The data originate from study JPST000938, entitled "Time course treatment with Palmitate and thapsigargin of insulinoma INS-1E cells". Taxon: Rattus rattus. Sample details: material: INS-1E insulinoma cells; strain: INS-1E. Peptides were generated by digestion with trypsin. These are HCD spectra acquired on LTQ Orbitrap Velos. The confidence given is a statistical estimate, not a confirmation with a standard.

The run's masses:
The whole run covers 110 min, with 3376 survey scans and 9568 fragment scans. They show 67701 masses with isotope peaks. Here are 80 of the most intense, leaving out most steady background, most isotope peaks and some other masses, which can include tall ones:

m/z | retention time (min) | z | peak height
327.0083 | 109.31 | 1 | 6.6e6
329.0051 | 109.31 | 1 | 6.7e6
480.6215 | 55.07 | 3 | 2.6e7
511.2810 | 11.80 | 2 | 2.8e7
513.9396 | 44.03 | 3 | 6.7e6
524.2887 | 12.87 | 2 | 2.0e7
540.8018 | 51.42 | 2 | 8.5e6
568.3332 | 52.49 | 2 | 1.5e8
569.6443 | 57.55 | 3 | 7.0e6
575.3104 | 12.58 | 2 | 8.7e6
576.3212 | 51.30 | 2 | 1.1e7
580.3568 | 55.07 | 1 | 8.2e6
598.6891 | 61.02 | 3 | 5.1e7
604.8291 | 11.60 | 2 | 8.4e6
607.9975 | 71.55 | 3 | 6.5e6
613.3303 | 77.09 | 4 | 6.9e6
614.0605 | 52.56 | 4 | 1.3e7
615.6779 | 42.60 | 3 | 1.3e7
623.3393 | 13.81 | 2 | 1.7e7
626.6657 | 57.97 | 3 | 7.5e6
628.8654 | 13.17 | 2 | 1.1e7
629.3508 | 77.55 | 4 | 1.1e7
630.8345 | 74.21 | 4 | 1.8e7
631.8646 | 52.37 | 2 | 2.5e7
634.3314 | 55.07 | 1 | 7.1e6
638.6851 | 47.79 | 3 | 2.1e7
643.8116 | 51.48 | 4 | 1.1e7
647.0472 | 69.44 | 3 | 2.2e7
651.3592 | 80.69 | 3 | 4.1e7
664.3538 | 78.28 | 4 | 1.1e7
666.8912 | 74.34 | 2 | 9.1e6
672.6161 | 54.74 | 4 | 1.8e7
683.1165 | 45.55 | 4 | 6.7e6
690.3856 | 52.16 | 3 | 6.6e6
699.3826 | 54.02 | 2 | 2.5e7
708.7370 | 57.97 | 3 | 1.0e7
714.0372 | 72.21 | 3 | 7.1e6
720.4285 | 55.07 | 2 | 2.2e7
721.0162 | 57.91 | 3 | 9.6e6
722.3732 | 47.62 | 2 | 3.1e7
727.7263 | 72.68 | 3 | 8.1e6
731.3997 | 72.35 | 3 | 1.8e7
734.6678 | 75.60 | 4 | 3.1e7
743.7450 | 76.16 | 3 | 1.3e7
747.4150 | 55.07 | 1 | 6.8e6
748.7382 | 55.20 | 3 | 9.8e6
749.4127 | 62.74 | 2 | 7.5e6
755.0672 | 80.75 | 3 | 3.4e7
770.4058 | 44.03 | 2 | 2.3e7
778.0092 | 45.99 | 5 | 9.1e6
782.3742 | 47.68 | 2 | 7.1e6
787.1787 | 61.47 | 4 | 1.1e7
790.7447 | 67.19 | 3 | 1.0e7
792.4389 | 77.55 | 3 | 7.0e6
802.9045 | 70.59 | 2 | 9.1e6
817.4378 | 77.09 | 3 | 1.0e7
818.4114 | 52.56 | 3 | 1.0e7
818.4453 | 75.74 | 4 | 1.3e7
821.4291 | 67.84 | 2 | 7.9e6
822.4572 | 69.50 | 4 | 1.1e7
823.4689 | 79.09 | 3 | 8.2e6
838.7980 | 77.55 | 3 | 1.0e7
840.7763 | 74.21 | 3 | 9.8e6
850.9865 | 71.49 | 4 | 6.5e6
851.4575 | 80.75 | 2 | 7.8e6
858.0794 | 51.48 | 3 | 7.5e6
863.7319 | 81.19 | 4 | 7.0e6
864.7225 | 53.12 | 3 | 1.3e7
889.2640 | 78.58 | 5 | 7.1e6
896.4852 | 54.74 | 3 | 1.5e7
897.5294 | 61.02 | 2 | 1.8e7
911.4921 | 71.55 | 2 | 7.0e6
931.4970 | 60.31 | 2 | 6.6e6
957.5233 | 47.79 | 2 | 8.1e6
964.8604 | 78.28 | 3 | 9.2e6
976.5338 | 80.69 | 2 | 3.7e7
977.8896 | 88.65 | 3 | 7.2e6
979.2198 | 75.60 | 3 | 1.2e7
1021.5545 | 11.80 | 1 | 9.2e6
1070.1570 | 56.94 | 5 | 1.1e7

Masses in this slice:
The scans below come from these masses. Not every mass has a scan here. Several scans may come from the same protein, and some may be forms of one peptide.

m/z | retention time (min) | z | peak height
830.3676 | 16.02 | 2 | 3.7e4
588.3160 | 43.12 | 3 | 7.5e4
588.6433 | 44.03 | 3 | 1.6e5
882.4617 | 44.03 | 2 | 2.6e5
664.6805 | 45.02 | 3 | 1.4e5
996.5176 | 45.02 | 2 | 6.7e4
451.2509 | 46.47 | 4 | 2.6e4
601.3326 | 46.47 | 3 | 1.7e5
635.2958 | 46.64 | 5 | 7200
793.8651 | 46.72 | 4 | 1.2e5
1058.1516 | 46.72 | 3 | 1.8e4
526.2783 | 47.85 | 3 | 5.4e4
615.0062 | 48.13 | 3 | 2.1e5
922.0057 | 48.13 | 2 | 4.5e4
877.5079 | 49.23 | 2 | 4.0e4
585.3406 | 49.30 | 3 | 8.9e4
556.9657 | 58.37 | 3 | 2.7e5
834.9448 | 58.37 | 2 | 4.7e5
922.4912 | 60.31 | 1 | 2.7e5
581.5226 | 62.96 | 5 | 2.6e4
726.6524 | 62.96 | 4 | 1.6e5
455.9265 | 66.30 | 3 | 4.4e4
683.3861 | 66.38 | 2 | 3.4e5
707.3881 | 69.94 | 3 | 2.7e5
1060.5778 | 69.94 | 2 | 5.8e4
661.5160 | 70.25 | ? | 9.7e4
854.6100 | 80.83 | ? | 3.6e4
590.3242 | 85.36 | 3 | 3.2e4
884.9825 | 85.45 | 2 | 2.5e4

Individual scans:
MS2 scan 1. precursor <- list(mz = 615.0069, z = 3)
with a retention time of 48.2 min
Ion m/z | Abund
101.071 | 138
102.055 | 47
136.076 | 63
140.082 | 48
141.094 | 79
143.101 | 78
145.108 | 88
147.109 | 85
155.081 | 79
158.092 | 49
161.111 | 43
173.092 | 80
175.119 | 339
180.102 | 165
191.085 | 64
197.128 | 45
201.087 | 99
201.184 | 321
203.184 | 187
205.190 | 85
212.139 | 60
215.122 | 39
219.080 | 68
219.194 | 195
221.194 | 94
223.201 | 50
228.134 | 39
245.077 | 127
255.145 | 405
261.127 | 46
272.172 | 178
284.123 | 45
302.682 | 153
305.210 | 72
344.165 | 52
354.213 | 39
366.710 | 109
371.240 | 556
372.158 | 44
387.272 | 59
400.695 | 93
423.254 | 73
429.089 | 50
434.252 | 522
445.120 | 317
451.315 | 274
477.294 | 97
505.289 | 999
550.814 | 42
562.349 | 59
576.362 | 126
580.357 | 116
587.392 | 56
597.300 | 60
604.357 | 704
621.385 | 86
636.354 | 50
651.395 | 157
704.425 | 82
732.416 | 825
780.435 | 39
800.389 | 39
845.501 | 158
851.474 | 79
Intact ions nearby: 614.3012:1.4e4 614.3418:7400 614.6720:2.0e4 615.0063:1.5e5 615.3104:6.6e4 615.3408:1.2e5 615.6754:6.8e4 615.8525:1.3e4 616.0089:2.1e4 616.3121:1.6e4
First choice: (itraq8)-EAVQLM(ox)AEAEK(itraq8)
Confidence: very high, 99%
Peak annotations: 451.32 -> y1 +K(itraq8), 580.36 -> y2 +E, 651.40 -> y3 +A, 780.44 -> y4 +E, 851.47 -> y5 +A, 434.25 -> b1 +(itraq8)-E, 505.29 -> b2 +A, 604.36 -> b3 +V, 732.42 -> b4 +Q, 845.50 -> b5 +L, 562.35 -> y2-H2O, 477.29 -> a2, 576.36 -> a3, 704.43 -> a4, 173.09 -> internal AE-CO, 191.09 -> internal M(ox)A-CO, 201.09 -> internal AE, 219.08 -> internal M(ox)A, 228.13 -> internal VQ, 261.13 -> internal LM(ox), 101.07 -> Imm-Q, 102.06 -> Imm-E, 305.21 -> intact tag

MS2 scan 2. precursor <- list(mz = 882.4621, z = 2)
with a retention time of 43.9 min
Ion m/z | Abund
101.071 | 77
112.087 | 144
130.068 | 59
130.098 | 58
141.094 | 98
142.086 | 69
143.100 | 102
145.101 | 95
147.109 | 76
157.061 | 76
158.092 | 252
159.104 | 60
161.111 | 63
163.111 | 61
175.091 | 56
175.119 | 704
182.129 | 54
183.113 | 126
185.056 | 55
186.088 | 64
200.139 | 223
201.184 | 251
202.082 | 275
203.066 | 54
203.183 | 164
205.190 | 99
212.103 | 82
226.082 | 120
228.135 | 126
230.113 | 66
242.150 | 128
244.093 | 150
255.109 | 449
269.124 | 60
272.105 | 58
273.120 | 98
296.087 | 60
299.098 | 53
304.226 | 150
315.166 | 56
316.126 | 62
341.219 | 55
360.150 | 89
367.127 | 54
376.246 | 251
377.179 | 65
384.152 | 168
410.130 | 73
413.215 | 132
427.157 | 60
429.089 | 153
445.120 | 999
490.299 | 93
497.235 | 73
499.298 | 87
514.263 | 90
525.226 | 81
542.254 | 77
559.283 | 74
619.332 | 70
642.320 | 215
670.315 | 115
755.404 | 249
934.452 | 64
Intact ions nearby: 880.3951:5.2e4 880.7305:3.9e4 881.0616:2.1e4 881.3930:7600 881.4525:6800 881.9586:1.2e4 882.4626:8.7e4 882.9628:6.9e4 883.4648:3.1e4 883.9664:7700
First choice: (itraq8)-ANENSNIQVLSDR
Confidence: very high, 99%
Peak annotations: 175.12 -> y1 +R, 377.18 -> y3 +SD, 376.25 -> b1 +(itraq8)-A, 490.30 -> b2 +N, 619.33 -> b3 +E, 934.45 -> b6 +NSN, 158.09 -> y1-NH3, 273.12 -> y2-NH3, 360.15 -> y3-NH3, 101.07 -> Imm-Q, 112.09 -> Imm-R-NH3

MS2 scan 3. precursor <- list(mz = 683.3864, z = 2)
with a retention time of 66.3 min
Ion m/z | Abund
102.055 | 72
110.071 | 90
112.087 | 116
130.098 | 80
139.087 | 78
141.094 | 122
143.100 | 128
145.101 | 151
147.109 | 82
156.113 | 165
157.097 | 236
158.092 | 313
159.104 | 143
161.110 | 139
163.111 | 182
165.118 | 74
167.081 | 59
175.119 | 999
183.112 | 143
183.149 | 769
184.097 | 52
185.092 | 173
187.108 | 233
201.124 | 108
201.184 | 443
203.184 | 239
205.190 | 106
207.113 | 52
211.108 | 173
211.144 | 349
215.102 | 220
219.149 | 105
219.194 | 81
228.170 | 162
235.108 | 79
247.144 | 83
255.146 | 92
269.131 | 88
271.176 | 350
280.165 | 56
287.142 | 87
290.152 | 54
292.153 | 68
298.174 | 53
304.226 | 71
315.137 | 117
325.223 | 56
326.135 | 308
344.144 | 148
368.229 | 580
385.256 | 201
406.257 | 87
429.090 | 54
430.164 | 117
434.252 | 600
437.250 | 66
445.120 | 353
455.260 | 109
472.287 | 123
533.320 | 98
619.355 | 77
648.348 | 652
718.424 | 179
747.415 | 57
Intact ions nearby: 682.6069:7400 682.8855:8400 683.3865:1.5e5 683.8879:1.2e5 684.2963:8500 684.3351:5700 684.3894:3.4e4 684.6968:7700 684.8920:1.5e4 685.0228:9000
First choice: (itraq8)-EVDVFSPLR
Confidence: very high, 99%
Peak annotations: 175.12 -> y1 +R, 385.26 -> y3 +PL, 472.29 -> y4 +S, 619.36 -> y5 +F, 718.42 -> y6 +V, 434.25 -> b1 +(itraq8)-E, 533.32 -> b2 +V, 648.35 -> b3 +D, 747.42 -> b4 +V, 158.09 -> y1-NH3, 271.18 -> y2-NH3, 368.23 -> y3-NH3, 455.26 -> y4-NH3, 406.26 -> a1, 280.17 -> internal SPL-H2O, 298.17 -> internal SPL, 102.06 -> Imm-E, 112.09 -> Imm-R-NH3

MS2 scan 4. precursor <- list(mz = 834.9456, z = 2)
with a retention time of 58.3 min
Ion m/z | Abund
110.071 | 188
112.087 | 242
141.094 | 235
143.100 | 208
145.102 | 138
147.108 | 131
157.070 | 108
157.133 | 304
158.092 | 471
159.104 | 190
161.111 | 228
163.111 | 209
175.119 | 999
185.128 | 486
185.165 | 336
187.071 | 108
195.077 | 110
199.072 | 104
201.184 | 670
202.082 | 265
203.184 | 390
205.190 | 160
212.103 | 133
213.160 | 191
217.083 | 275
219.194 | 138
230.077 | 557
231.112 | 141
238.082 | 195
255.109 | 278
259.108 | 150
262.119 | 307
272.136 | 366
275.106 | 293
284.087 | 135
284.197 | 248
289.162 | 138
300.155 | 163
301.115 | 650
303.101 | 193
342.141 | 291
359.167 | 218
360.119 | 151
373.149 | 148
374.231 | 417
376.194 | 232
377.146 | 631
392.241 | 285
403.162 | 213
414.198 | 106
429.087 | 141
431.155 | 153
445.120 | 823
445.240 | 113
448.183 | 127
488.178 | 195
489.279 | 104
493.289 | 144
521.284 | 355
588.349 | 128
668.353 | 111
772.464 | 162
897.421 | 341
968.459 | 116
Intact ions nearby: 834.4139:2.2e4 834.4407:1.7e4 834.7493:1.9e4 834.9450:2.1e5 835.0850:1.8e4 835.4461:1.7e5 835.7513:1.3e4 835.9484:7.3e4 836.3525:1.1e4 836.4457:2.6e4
First choice: (itraq8)-SEFNDAIVISNR
Confidence: very high, 99%
Peak annotations: 175.12 -> y1 +R, 289.16 -> y2 +N, 376.19 -> y3 +S, 489.28 -> y4 +I, 588.35 -> y5 +V, 772.46 -> y7 +AI, 392.24 -> b1 +(itraq8)-S, 521.28 -> b2 +E, 668.35 -> b3 +F, 897.42 -> b5 +ND, 968.46 -> b6 +A, 158.09 -> y1-NH3, 272.14 -> y2-NH3, 359.17 -> y3-NH3, 493.29 -> a2, 284.20 -> internal AIV, 300.16 -> internal DAI, 301.12 -> internal NDA, 377.15 -> internal FND, 414.20 -> internal NDAI, 448.18 -> internal FNDA, 112.09 -> Imm-R-NH3

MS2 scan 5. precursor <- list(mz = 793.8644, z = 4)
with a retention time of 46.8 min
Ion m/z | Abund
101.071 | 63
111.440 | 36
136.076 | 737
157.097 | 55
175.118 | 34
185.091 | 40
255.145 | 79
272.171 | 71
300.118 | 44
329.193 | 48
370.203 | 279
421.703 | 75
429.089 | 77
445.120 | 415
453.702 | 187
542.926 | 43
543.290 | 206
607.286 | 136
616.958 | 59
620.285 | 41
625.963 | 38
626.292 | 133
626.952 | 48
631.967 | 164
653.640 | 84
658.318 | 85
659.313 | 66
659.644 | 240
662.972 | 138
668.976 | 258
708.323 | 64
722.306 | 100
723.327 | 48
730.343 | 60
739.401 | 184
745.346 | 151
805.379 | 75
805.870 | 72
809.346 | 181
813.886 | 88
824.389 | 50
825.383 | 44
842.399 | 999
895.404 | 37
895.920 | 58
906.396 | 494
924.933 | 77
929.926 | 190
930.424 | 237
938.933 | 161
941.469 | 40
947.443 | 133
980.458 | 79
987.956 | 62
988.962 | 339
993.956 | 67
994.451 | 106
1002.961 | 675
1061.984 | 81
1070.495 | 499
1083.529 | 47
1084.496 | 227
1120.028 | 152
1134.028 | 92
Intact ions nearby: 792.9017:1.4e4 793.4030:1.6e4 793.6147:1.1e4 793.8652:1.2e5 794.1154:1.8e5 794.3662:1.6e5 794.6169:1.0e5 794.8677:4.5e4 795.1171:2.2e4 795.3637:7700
First choice: (itraq8)-RYDQSEEREEYSQYVPSDSTM(ox)PR
Confidence: very high, 99%
Peak annotations: 175.12 -> y1 +R, 272.17 -> y2 +P, 607.29 -> y5 +STM(ox), 722.31 -> y6 +D, 809.35 -> y7 +S, 906.40 -> y8 +P, 453.70 -> y8^2, 739.40 -> b3 +(itraq8)-RYD, 370.20 -> b3^2, 1083.53 -> b6 +QSE, 813.89 -> b10^2, 542.93 -> b10^3, 938.93 -> b12^2 +YS, 626.29 -> b12^3, 1002.96 -> b13^2 +Q, 668.98 -> b13^3, 1084.50 -> b14^2 +Y, 723.33 -> b14^3, 1134.03 -> b15^2 +V, 255.15 -> y2-NH3, 543.29 -> y5-CH4SO, 658.32 -> y6-CH4SO, 745.35 -> y7-CH4SO, 842.40 -> y8-CH4SO, 421.70 -> y8-CH4SO^2, 941.47 -> y9-CH4SO, 805.38 -> b10-NH3^2, 929.93 -> b12-H2O^2, 930.42 -> b12-NH3^2, 993.96 -> b13-H2O^2, 994.45 -> b13-NH3^2, 157.10 -> internal PS-CO, 185.09 -> internal PS, 300.12 -> internal PSD, 101.07 -> Imm-Q, 136.08 -> Imm-Y, 659.31 -> y6-CH4SO 13C, 805.87 -> b10-NH3^2 13C

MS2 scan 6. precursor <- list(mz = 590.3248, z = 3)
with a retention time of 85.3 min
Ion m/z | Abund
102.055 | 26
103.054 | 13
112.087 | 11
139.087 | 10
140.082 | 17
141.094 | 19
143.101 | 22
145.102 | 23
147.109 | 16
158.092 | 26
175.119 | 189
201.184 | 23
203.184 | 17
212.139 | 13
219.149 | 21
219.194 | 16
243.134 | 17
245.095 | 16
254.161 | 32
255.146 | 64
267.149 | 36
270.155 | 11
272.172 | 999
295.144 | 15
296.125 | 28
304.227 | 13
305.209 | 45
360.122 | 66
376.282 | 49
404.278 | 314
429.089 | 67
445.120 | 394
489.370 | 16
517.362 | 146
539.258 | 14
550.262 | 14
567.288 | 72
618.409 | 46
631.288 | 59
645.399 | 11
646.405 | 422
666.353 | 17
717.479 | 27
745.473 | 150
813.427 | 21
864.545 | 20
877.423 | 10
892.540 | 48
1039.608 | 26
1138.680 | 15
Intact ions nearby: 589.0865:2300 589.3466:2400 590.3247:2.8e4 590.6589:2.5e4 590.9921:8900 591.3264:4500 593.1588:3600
First choice: (itraq8)-VLEVFFVPM(ox)DPR
Confidence: very high, 99%
Peak annotations: 175.12 -> y1 +R, 272.17 -> y2 +P, 631.29 -> y5 +PM(ox)D, 877.42 -> y7 +FV, 404.28 -> b1 +(itraq8)-V, 517.36 -> b2 +L, 646.41 -> b3 +E, 745.47 -> b4 +V, 892.54 -> b5 +F, 1039.61 -> b6 +F, 1138.68 -> b7 +V, 158.09 -> y1-NH3, 254.16 -> y2-H2O, 255.15 -> y2-NH3, 567.29 -> y5-CH4SO, 666.35 -> y6-CH4SO, 813.43 -> y7-CH4SO, 376.28 -> a1, 489.37 -> a2, 618.41 -> a3, 717.48 -> a4, 864.55 -> a5, 243.13 -> internal LE, 245.10 -> internal PM(ox), 267.15 -> internal FF-CO, 295.14 -> internal FF, 360.12 -> internal PM(ox)D, 102.06 -> Imm-E, 112.09 -> Imm-R-NH3, 305.21 -> intact tag

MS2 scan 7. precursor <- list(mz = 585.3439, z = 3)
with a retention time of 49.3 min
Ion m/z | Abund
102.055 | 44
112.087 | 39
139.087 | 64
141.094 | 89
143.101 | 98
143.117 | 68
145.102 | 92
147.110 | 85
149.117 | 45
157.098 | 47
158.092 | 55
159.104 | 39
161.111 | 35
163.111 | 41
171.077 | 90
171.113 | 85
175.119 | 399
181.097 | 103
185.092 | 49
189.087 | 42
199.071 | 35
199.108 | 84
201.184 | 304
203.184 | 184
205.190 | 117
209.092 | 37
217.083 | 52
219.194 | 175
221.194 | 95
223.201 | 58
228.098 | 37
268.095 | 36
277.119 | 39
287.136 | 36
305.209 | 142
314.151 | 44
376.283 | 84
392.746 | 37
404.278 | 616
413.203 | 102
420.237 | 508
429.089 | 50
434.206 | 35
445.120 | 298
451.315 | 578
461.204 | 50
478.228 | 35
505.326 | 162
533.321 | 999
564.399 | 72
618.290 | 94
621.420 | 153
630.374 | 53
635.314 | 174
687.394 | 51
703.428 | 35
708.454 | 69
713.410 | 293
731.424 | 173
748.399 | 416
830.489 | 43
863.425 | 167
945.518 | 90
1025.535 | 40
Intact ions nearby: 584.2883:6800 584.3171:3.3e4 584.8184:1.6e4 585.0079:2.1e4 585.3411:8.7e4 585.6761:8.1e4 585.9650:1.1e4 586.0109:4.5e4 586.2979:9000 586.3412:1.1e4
First choice: (itraq8)-VEPTVDTSGIK(itraq8)
Confidence: very high, 99%
Peak annotations: 451.32 -> y1 +K(itraq8), 564.40 -> y2 +I, 621.42 -> y3 +G, 708.45 -> y4 +S, 404.28 -> b1 +(itraq8)-V, 533.32 -> b2 +E, 630.37 -> b3 +P, 731.42 -> b4 +T, 830.49 -> b5 +V, 945.52 -> b6 +D, 713.41 -> b4-H2O, 376.28 -> a1, 505.33 -> a2, 703.43 -> a4, 413.20 -> internal PTVD, 102.06 -> Imm-E, 305.21 -> intact tag

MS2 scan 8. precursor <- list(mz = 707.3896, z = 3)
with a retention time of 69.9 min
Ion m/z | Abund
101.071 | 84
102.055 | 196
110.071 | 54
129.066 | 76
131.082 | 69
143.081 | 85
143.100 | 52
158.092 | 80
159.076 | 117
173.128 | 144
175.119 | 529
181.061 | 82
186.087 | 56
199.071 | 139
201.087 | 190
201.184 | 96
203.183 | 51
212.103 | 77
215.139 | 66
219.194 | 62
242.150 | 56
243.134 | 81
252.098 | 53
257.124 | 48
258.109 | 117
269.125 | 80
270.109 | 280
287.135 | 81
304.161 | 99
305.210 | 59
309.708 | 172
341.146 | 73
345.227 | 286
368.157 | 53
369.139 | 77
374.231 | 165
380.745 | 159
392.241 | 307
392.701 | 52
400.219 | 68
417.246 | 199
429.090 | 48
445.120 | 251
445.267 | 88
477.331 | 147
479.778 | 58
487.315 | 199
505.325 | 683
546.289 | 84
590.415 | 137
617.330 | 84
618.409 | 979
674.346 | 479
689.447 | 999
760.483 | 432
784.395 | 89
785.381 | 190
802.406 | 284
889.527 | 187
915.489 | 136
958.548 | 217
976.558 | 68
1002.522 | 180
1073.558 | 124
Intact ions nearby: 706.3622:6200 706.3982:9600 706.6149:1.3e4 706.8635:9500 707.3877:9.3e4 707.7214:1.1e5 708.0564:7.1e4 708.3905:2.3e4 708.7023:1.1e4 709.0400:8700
First choice: (itraq8)-SLLAAESAASLQGAELER
Confidence: very high, 99%
Peak annotations: 175.12 -> y1 +R, 304.16 -> y2 +E, 417.25 -> y3 +L, 546.29 -> y4 +E, 617.33 -> y5 +A, 674.35 -> y6 +G, 802.41 -> y7 +Q, 915.49 -> y8 +L, 1002.52 -> y9 +S, 1073.56 -> y10 +A, 392.24 -> b1 +(itraq8)-S, 505.33 -> b2 +L, 618.41 -> b3 +L, 689.45 -> b4 +A, 760.48 -> b5 +A, 889.53 -> b6 +E, 976.56 -> b7 +S, 158.09 -> y1-NH3, 287.14 -> y2-NH3, 400.22 -> y3-NH3, 784.40 -> y7-H2O, 785.38 -> y7-NH3, 392.70 -> y7-H2O^2, 487.32 -> b2-H2O, 958.55 -> b7-H2O, 477.33 -> a2, 590.42 -> a3, 129.07 -> internal GA, 131.08 -> internal SA-CO, 143.08 -> internal AA, 159.08 -> internal SA, 186.09 -> internal QG, 201.09 -> internal AE, 215.14 -> internal EL-CO, 242.15 -> internal LQ, 243.13 -> internal EL, 257.12 -> internal QGA, 258.11 -> internal GAE, 101.07 -> Imm-Q, 102.06 -> Imm-E, 305.21 -> intact tag

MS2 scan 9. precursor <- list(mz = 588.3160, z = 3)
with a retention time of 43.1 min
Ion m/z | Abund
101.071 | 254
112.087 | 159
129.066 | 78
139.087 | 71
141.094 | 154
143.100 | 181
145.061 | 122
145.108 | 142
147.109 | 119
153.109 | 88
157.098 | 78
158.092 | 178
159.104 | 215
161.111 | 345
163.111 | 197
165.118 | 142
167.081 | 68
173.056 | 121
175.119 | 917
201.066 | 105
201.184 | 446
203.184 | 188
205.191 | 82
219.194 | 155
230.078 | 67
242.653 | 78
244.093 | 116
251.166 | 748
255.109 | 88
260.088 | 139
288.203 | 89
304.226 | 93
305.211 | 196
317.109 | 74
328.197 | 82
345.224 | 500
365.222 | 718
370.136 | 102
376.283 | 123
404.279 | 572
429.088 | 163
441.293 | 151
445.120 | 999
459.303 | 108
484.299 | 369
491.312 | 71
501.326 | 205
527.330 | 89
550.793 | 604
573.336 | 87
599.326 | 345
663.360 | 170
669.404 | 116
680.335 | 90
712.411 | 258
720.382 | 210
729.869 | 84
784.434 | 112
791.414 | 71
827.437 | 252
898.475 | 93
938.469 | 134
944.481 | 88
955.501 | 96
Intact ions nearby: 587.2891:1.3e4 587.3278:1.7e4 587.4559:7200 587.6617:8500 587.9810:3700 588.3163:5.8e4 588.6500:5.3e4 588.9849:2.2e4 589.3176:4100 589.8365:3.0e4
First choice: (itraq8)-VSGDGAQDLDRGLR
Confidence: very high, 99%
Peak annotations: 175.12 -> y1 +R, 288.20 -> y2 +L, 345.22 -> y3 +G, 501.33 -> y4 +R, 251.17 -> y4^2, 365.22 -> y6^2 +LD, 550.79 -> y10^2, 680.34 -> y13^2 +SGD, 404.28 -> b1 +(itraq8)-V, 491.31 -> b2 +S, 663.36 -> b4 +GD, 720.38 -> b5 +G, 791.41 -> b6 +A, 158.09 -> y1-NH3, 328.20 -> y3-NH3, 484.30 -> y4-NH3, 242.65 -> y4-NH3^2, 599.33 -> y5-NH3, 712.41 -> y6-NH3, 827.44 -> y7-NH3, 955.50 -> y8-NH3, 376.28 -> a1, 129.07 -> internal GA, 145.06 -> internal SG, 173.06 -> internal GD, 230.08 -> internal GDG, 244.09 -> internal QD, 260.09 -> internal SGD, 317.11 -> internal SGDG, 101.07 -> Imm-Q, 112.09 -> Imm-R-NH3, 305.21 -> intact tag

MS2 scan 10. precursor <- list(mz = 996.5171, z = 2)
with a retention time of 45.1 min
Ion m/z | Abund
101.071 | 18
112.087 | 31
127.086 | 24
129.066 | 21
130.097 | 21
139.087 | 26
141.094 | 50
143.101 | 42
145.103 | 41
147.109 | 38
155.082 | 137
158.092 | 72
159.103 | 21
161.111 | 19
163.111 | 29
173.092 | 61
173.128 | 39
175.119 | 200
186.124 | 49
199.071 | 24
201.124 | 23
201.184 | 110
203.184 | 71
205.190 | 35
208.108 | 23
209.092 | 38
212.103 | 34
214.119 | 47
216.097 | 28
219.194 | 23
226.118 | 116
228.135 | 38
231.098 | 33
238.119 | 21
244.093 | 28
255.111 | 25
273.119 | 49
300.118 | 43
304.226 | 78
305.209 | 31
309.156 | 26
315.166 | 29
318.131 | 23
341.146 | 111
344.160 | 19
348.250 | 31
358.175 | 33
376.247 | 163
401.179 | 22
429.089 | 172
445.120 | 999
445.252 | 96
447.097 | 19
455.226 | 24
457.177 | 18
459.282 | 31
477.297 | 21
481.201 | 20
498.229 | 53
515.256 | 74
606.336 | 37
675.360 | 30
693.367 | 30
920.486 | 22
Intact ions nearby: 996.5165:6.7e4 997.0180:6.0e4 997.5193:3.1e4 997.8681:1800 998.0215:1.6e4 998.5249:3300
First choice: (itraq8)-ATESLNVATASQPGADR
Confidence: high, 90%
Peak annotations: 175.12 -> y1 +R, 515.26 -> y5, 376.25 -> b1 +(itraq8)-A, 477.30 -> b2 +T, 606.34 -> b3 +E, 693.37 -> b4 +S, 920.49 -> b6 +LN, 158.09 -> y1-NH3, 273.12 -> y2-NH3, 344.16 -> y3-NH3, 401.18 -> y4-NH3, 498.23 -> y5-NH3, 459.28 -> b2-H2O, 675.36 -> b4-H2O, 348.25 -> a1, 226.12 -> internal PGA, 244.09 -> internal GAD, 300.12 -> internal TES-H2O, 315.17 -> internal SLN, 318.13 -> internal TES, 341.15 -> internal PGAD, 101.07 -> Imm-Q, 112.09 -> Imm-R-NH3, 305.21 -> intact tag

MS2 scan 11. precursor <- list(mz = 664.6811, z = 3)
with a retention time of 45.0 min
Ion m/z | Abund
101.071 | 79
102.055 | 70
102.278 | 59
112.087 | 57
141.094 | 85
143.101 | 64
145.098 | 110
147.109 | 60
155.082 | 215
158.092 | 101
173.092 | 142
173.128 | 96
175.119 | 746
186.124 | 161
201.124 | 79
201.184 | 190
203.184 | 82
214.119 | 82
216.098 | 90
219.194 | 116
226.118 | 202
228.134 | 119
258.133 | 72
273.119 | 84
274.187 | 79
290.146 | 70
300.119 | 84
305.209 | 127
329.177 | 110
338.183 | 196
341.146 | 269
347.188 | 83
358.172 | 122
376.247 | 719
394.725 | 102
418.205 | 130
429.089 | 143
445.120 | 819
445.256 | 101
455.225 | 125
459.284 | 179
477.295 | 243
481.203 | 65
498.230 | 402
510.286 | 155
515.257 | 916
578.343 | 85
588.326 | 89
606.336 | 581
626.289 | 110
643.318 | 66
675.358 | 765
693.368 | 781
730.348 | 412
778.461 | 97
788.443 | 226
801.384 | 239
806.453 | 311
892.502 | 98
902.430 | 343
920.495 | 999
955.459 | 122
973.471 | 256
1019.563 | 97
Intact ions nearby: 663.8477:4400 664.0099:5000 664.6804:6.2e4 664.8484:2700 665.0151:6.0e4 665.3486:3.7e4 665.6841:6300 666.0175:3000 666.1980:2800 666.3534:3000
Same neutral mass as scan 10, in a different charge state and at about the same time. Recurring here: scan 10's b1, b2, b3, b4, b6, y1 and y5.
First choice: (itraq8)-ATESLNVATASQPGADR
Confidence: very high, 99%
Peak annotations: 175.12 -> y1 +R, 290.15 -> y2 +D, 418.21 -> y4 +GA, 515.26 -> y5 +P, 258.13 -> y5^2, 643.32 -> y6 +Q, 730.35 -> y7 +S, 801.38 -> y8 +A, 902.43 -> y9 +T, 973.47 -> y10 +A, 376.25 -> b1 +(itraq8)-A, 477.30 -> b2 +T, 606.34 -> b3 +E, 693.37 -> b4 +S, 806.45 -> b5 +L, 920.50 -> b6 +N, 1019.56 -> b7 +V, 158.09 -> y1-NH3, 273.12 -> y2-NH3, 498.23 -> y5-NH3, 626.29 -> y6-NH3, 955.46 -> y10-H2O, 459.28 -> b2-H2O, 588.33 -> b3-H2O, 675.36 -> b4-H2O, 788.44 -> b5-H2O, 578.34 -> a3, 778.46 -> a5, 892.50 -> a6, 145.10 -> internal AT-CO, 155.08 -> internal PG, 173.09 -> internal AT, 173.13 -> internal SL-CO, 186.12 -> internal NV-CO, 201.12 -> internal SL, 214.12 -> internal NV, 216.10 -> internal SQ, 226.12 -> internal QP, 228.13 -> internal LN, 341.15 -> internal PGAD, 101.07 -> Imm-Q, 102.06 -> Imm-E, 112.09 -> Imm-R-NH3, 305.21 -> intact tag

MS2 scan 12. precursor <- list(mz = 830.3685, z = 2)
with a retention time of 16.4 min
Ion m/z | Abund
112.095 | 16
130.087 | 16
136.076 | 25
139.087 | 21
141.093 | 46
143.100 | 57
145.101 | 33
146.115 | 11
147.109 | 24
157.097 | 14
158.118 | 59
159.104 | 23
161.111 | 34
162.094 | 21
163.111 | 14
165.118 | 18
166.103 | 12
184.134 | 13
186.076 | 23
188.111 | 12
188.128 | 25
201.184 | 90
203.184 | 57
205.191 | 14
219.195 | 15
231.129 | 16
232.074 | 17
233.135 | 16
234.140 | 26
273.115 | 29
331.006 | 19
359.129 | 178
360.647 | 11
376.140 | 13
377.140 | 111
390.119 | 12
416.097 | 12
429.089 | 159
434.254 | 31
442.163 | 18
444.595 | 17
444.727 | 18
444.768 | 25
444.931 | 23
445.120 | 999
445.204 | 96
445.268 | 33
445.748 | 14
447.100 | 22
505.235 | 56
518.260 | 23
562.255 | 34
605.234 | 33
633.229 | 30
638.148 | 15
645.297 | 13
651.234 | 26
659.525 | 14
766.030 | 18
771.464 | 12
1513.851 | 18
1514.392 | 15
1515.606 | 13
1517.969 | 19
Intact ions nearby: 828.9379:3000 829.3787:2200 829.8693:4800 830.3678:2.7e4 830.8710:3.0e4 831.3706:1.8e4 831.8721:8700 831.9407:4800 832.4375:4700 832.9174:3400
First choice: none found

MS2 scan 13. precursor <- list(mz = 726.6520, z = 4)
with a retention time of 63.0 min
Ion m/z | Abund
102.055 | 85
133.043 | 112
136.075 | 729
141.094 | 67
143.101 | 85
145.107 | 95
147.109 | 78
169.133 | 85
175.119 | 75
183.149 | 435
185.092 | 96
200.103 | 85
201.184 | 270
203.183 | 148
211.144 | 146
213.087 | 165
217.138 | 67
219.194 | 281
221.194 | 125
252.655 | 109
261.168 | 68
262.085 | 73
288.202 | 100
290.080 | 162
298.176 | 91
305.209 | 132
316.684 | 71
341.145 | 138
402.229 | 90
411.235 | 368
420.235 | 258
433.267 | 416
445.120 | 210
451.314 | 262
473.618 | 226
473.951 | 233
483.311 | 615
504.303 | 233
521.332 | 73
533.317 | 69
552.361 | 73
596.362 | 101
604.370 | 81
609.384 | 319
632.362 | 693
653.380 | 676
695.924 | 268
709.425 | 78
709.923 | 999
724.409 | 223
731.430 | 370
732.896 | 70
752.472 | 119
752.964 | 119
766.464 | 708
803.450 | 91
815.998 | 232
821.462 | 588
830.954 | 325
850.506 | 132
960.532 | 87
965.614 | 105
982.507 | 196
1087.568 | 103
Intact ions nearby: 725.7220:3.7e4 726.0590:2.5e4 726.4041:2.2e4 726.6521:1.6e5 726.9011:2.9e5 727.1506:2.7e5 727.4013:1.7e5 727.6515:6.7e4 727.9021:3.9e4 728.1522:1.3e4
First choice: (itraq8)-DIK(itraq8)PENLLVC(cam)EYPDGTK(itraq8)
Confidence: very high, 99%
Peak annotations: 451.31 -> y1 +K(itraq8), 552.36 -> y2 +T, 609.38 -> y3 +G, 724.41 -> y4 +D, 821.46 -> y5 +P, 411.24 -> y5^2, 420.24 -> b1 +(itraq8)-D, 533.32 -> b2 +I, 965.61 -> b3 +K(itraq8), 483.31 -> b3^2, 596.36 -> b5^2 +PE, 653.38 -> b6^2 +N, 709.92 -> b7^2 +L, 766.46 -> b8^2 +L, 816.00 -> b9^2 +V, 960.53 -> b11^2 +C(cam)E, 803.45 -> y5-H2O, 402.23 -> y5-H2O^2, 185.09 -> internal PD-CO, 213.09 -> internal PD, 262.09 -> internal C(cam)E-CO, 290.08 -> internal C(cam)E, 341.15 -> internal PEN, 102.06 -> Imm-E, 133.04 -> Imm-C(cam), 136.08 -> Imm-Y, 305.21 -> intact tag

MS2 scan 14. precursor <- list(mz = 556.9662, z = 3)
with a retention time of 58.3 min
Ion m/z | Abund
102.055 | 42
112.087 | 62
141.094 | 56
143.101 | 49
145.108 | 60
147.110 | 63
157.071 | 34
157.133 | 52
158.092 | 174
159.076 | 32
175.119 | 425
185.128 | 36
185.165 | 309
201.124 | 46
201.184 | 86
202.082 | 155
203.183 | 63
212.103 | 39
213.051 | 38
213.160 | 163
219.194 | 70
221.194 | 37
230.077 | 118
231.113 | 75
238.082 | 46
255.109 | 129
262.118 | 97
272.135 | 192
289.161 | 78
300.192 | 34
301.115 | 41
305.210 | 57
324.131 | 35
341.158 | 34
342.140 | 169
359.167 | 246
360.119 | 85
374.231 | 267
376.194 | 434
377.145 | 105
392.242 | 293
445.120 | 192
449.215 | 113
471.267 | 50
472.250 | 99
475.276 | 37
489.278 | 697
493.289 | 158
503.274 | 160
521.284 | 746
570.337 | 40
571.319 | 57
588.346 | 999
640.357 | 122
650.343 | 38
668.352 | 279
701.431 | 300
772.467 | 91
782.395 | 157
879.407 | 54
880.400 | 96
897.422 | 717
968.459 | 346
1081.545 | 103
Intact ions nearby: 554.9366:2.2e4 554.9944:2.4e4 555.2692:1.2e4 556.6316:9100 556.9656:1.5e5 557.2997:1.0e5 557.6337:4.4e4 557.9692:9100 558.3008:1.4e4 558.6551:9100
The same neutral mass as scan 4, in a different charge state and at about the same time. Shared peaks include scan 4's b5, b6, y1, y2, y3, y4, y5 and y7.
First choice: (itraq8)-SEFNDAIVISNR
Confidence: very high, 99%
Peak annotations: 175.12 -> y1 +R, 289.16 -> y2 +N, 376.19 -> y3 +S, 489.28 -> y4 +I, 588.35 -> y5 +V, 701.43 -> y6 +I, 772.47 -> y7 +A, 392.24 -> b1 +(itraq8)-S, 521.28 -> b2 +E, 668.35 -> b3 +F, 782.40 -> b4 +N, 897.42 -> b5 +D, 968.46 -> b6 +A, 1081.55 -> b7 +I, 158.09 -> y1-NH3, 272.14 -> y2-NH3, 359.17 -> y3-NH3, 471.27 -> y4-H2O, 472.25 -> y4-NH3, 570.34 -> y5-H2O, 571.32 -> y5-NH3, 503.27 -> b2-H2O, 650.34 -> b3-H2O, 879.41 -> b5-H2O, 880.40 -> b5-NH3, 493.29 -> a2, 640.36 -> a3, 157.13 -> internal AI-CO, 185.13 -> internal AI, 185.17 -> internal IV-CO, 201.12 -> internal IS, 202.08 -> internal SN, 213.16 -> internal IV, 230.08 -> internal ND, 262.12 -> internal FN, 300.19 -> internal VIS, 301.12 -> internal NDA, 377.15 -> internal FND, 102.06 -> Imm-E, 112.09 -> Imm-R-NH3, 305.21 -> intact tag

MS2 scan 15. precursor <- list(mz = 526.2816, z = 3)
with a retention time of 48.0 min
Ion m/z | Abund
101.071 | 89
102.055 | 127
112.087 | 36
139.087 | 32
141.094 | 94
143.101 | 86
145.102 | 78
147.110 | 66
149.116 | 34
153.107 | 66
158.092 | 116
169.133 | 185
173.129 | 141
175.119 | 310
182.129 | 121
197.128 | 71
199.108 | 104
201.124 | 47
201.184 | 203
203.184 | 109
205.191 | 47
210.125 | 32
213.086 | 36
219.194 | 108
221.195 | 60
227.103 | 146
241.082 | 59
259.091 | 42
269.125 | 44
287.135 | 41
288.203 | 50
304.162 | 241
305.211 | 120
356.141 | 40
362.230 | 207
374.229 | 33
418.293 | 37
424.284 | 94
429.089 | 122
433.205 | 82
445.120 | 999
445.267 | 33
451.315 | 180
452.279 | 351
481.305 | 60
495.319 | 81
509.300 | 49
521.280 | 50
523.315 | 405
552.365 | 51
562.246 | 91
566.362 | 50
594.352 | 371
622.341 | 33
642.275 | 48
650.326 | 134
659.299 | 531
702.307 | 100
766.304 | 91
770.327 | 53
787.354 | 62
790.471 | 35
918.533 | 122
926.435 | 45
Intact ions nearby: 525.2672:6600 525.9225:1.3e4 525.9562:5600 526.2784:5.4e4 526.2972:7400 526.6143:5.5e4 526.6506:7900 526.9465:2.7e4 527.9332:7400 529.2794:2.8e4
First choice: (itraq8)-FAAPVQPEEER
Confidence: very high, 99%
Peak annotations: 175.12 -> y1 +R, 304.16 -> y2 +E, 433.21 -> y3 +E, 562.25 -> y4 +E, 659.30 -> y5 +P, 787.35 -> y6 +Q, 452.28 -> b1 +(itraq8)-F, 523.32 -> b2 +A, 594.35 -> b3 +A, 790.47 -> b5 +PV, 918.53 -> b6 +Q, 158.09 -> y1-NH3, 287.14 -> y2-NH3, 642.28 -> y5-NH3, 770.33 -> y6-NH3, 424.28 -> a1, 495.32 -> a2, 566.36 -> a3, 356.14 -> internal PEE, 101.07 -> Imm-Q, 102.06 -> Imm-E, 112.09 -> Imm-R-NH3, 305.21 -> intact tag

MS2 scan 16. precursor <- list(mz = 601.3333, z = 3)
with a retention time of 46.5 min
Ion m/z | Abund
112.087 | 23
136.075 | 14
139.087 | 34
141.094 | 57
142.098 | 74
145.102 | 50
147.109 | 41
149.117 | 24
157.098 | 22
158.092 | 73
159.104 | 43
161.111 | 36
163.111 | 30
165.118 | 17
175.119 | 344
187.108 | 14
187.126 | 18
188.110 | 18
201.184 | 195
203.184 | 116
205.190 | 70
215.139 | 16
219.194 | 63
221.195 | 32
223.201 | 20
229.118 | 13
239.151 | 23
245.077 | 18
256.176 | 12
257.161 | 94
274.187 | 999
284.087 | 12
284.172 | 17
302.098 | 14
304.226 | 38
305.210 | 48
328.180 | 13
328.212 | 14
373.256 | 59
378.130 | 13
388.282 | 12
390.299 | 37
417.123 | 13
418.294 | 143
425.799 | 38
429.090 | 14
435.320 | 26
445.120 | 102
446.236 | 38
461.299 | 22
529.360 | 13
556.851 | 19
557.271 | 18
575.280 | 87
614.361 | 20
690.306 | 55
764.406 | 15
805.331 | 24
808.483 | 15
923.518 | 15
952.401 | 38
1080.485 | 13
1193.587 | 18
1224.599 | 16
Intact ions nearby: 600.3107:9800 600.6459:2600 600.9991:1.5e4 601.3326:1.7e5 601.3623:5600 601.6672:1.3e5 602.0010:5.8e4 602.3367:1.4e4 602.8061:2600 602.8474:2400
First choice: (itraq8)-LK(itraq8)FDDEGDVR
Confidence: very high, 99%
Peak annotations: 175.12 -> y1 +R, 274.19 -> y2 +V, 446.24 -> y4 +GD, 575.28 -> y5 +E, 690.31 -> y6 +D, 805.33 -> y7 +D, 952.40 -> y8 +F, 418.29 -> b1 +(itraq8)-L, 425.80 -> b2^2 +K(itraq8), 556.85 -> b4^2 +FD, 614.36 -> b5^2 +D, 158.09 -> y1-NH3, 256.18 -> y2-H2O, 257.16 -> y2-NH3, 557.27 -> y5-H2O, 390.30 -> a1, 245.08 -> internal DE, 284.09 -> internal DEG-H2O, 302.10 -> internal DEG, 378.13 -> internal FDD, 417.12 -> internal DDEG, 112.09 -> Imm-R-NH3, 305.21 -> intact tag

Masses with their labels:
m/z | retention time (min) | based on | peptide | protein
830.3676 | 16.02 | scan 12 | unknown | -
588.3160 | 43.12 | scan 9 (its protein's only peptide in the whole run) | (itraq8)-VSGDGAQDLDRGLR | Irs2 (rests on one peptide)
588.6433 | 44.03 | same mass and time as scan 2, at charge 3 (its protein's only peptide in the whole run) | (itraq8)-ANENSNIQVLSDR | Fip1l1 (rests on one peptide)
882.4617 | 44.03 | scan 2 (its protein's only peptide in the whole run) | (itraq8)-ANENSNIQVLSDR | Fip1l1 (rests on one peptide)
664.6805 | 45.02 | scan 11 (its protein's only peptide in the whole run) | (itraq8)-ATESLNVATASQPGADR | Rbbp6 (rests on one peptide)
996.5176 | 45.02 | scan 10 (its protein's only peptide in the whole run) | (itraq8)-ATESLNVATASQPGADR | Rbbp6 (rests on one peptide)
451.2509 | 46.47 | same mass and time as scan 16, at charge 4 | (itraq8)-LK(itraq8)FDDEGDVR | Ppp4r2
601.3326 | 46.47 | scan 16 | (itraq8)-LK(itraq8)FDDEGDVR | Ppp4r2
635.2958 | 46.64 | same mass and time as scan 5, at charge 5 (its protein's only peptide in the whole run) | (itraq8)-RYDQSEEREEYSQYVPSDSTM(ox)PR | Rims2 (or a close relative) (rests on one peptide)
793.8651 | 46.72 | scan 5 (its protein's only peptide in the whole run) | (itraq8)-RYDQSEEREEYSQYVPSDSTM(ox)PR | Rims2 (or a close relative) (rests on one peptide)
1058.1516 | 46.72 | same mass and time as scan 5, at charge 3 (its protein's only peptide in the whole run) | (itraq8)-RYDQSEEREEYSQYVPSDSTM(ox)PR | Rims2 (or a close relative) (rests on one peptide)
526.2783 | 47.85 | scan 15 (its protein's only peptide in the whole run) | (itraq8)-FAAPVQPEEER | Map2 (rests on one peptide)
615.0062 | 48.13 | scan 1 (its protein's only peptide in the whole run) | (itraq8)-EAVQLM(ox)AEAEK(itraq8) | Napb (rests on one peptide)
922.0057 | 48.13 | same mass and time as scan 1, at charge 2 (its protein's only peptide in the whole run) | (itraq8)-EAVQLM(ox)AEAEK(itraq8) | Napb (rests on one peptide)
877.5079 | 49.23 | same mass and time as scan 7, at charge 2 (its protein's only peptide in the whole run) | (itraq8)-VEPTVDTSGIK(itraq8) | Flnb (rests on one peptide)
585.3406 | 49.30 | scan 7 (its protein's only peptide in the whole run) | (itraq8)-VEPTVDTSGIK(itraq8) | Flnb (rests on one peptide)
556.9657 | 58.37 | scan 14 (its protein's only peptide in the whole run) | (itraq8)-SEFNDAIVISNR | Neurl4 (rests on one peptide)
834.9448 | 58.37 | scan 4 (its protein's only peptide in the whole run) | (itraq8)-SEFNDAIVISNR | Neurl4 (rests on one peptide)
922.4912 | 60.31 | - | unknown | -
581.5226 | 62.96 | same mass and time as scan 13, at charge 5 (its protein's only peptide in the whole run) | (itraq8)-DIK(itraq8)PENLLVC(cam)EYPDGTK(itraq8) | Dclk2 (rests on one peptide)
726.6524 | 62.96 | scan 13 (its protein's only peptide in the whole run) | (itraq8)-DIK(itraq8)PENLLVC(cam)EYPDGTK(itraq8) | Dclk2 (rests on one peptide)
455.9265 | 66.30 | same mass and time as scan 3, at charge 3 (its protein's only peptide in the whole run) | (itraq8)-EVDVFSPLR | Cnnm3 (rests on one peptide)
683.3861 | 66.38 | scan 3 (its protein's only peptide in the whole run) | (itraq8)-EVDVFSPLR | Cnnm3 (rests on one peptide)
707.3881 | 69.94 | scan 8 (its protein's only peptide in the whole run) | (itraq8)-SLLAAESAASLQGAELER | Slc2a13 (rests on one peptide)
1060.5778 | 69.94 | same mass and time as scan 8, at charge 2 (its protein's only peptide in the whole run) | (itraq8)-SLLAAESAASLQGAELER | Slc2a13 (rests on one peptide)
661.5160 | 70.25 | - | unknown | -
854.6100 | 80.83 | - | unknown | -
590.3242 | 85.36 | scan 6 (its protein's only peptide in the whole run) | (itraq8)-VLEVFFVPM(ox)DPR | Usp11 (rests on one peptide)
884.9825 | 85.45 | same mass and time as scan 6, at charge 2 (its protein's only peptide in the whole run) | (itraq8)-VLEVFFVPM(ox)DPR | Usp11 (rests on one peptide)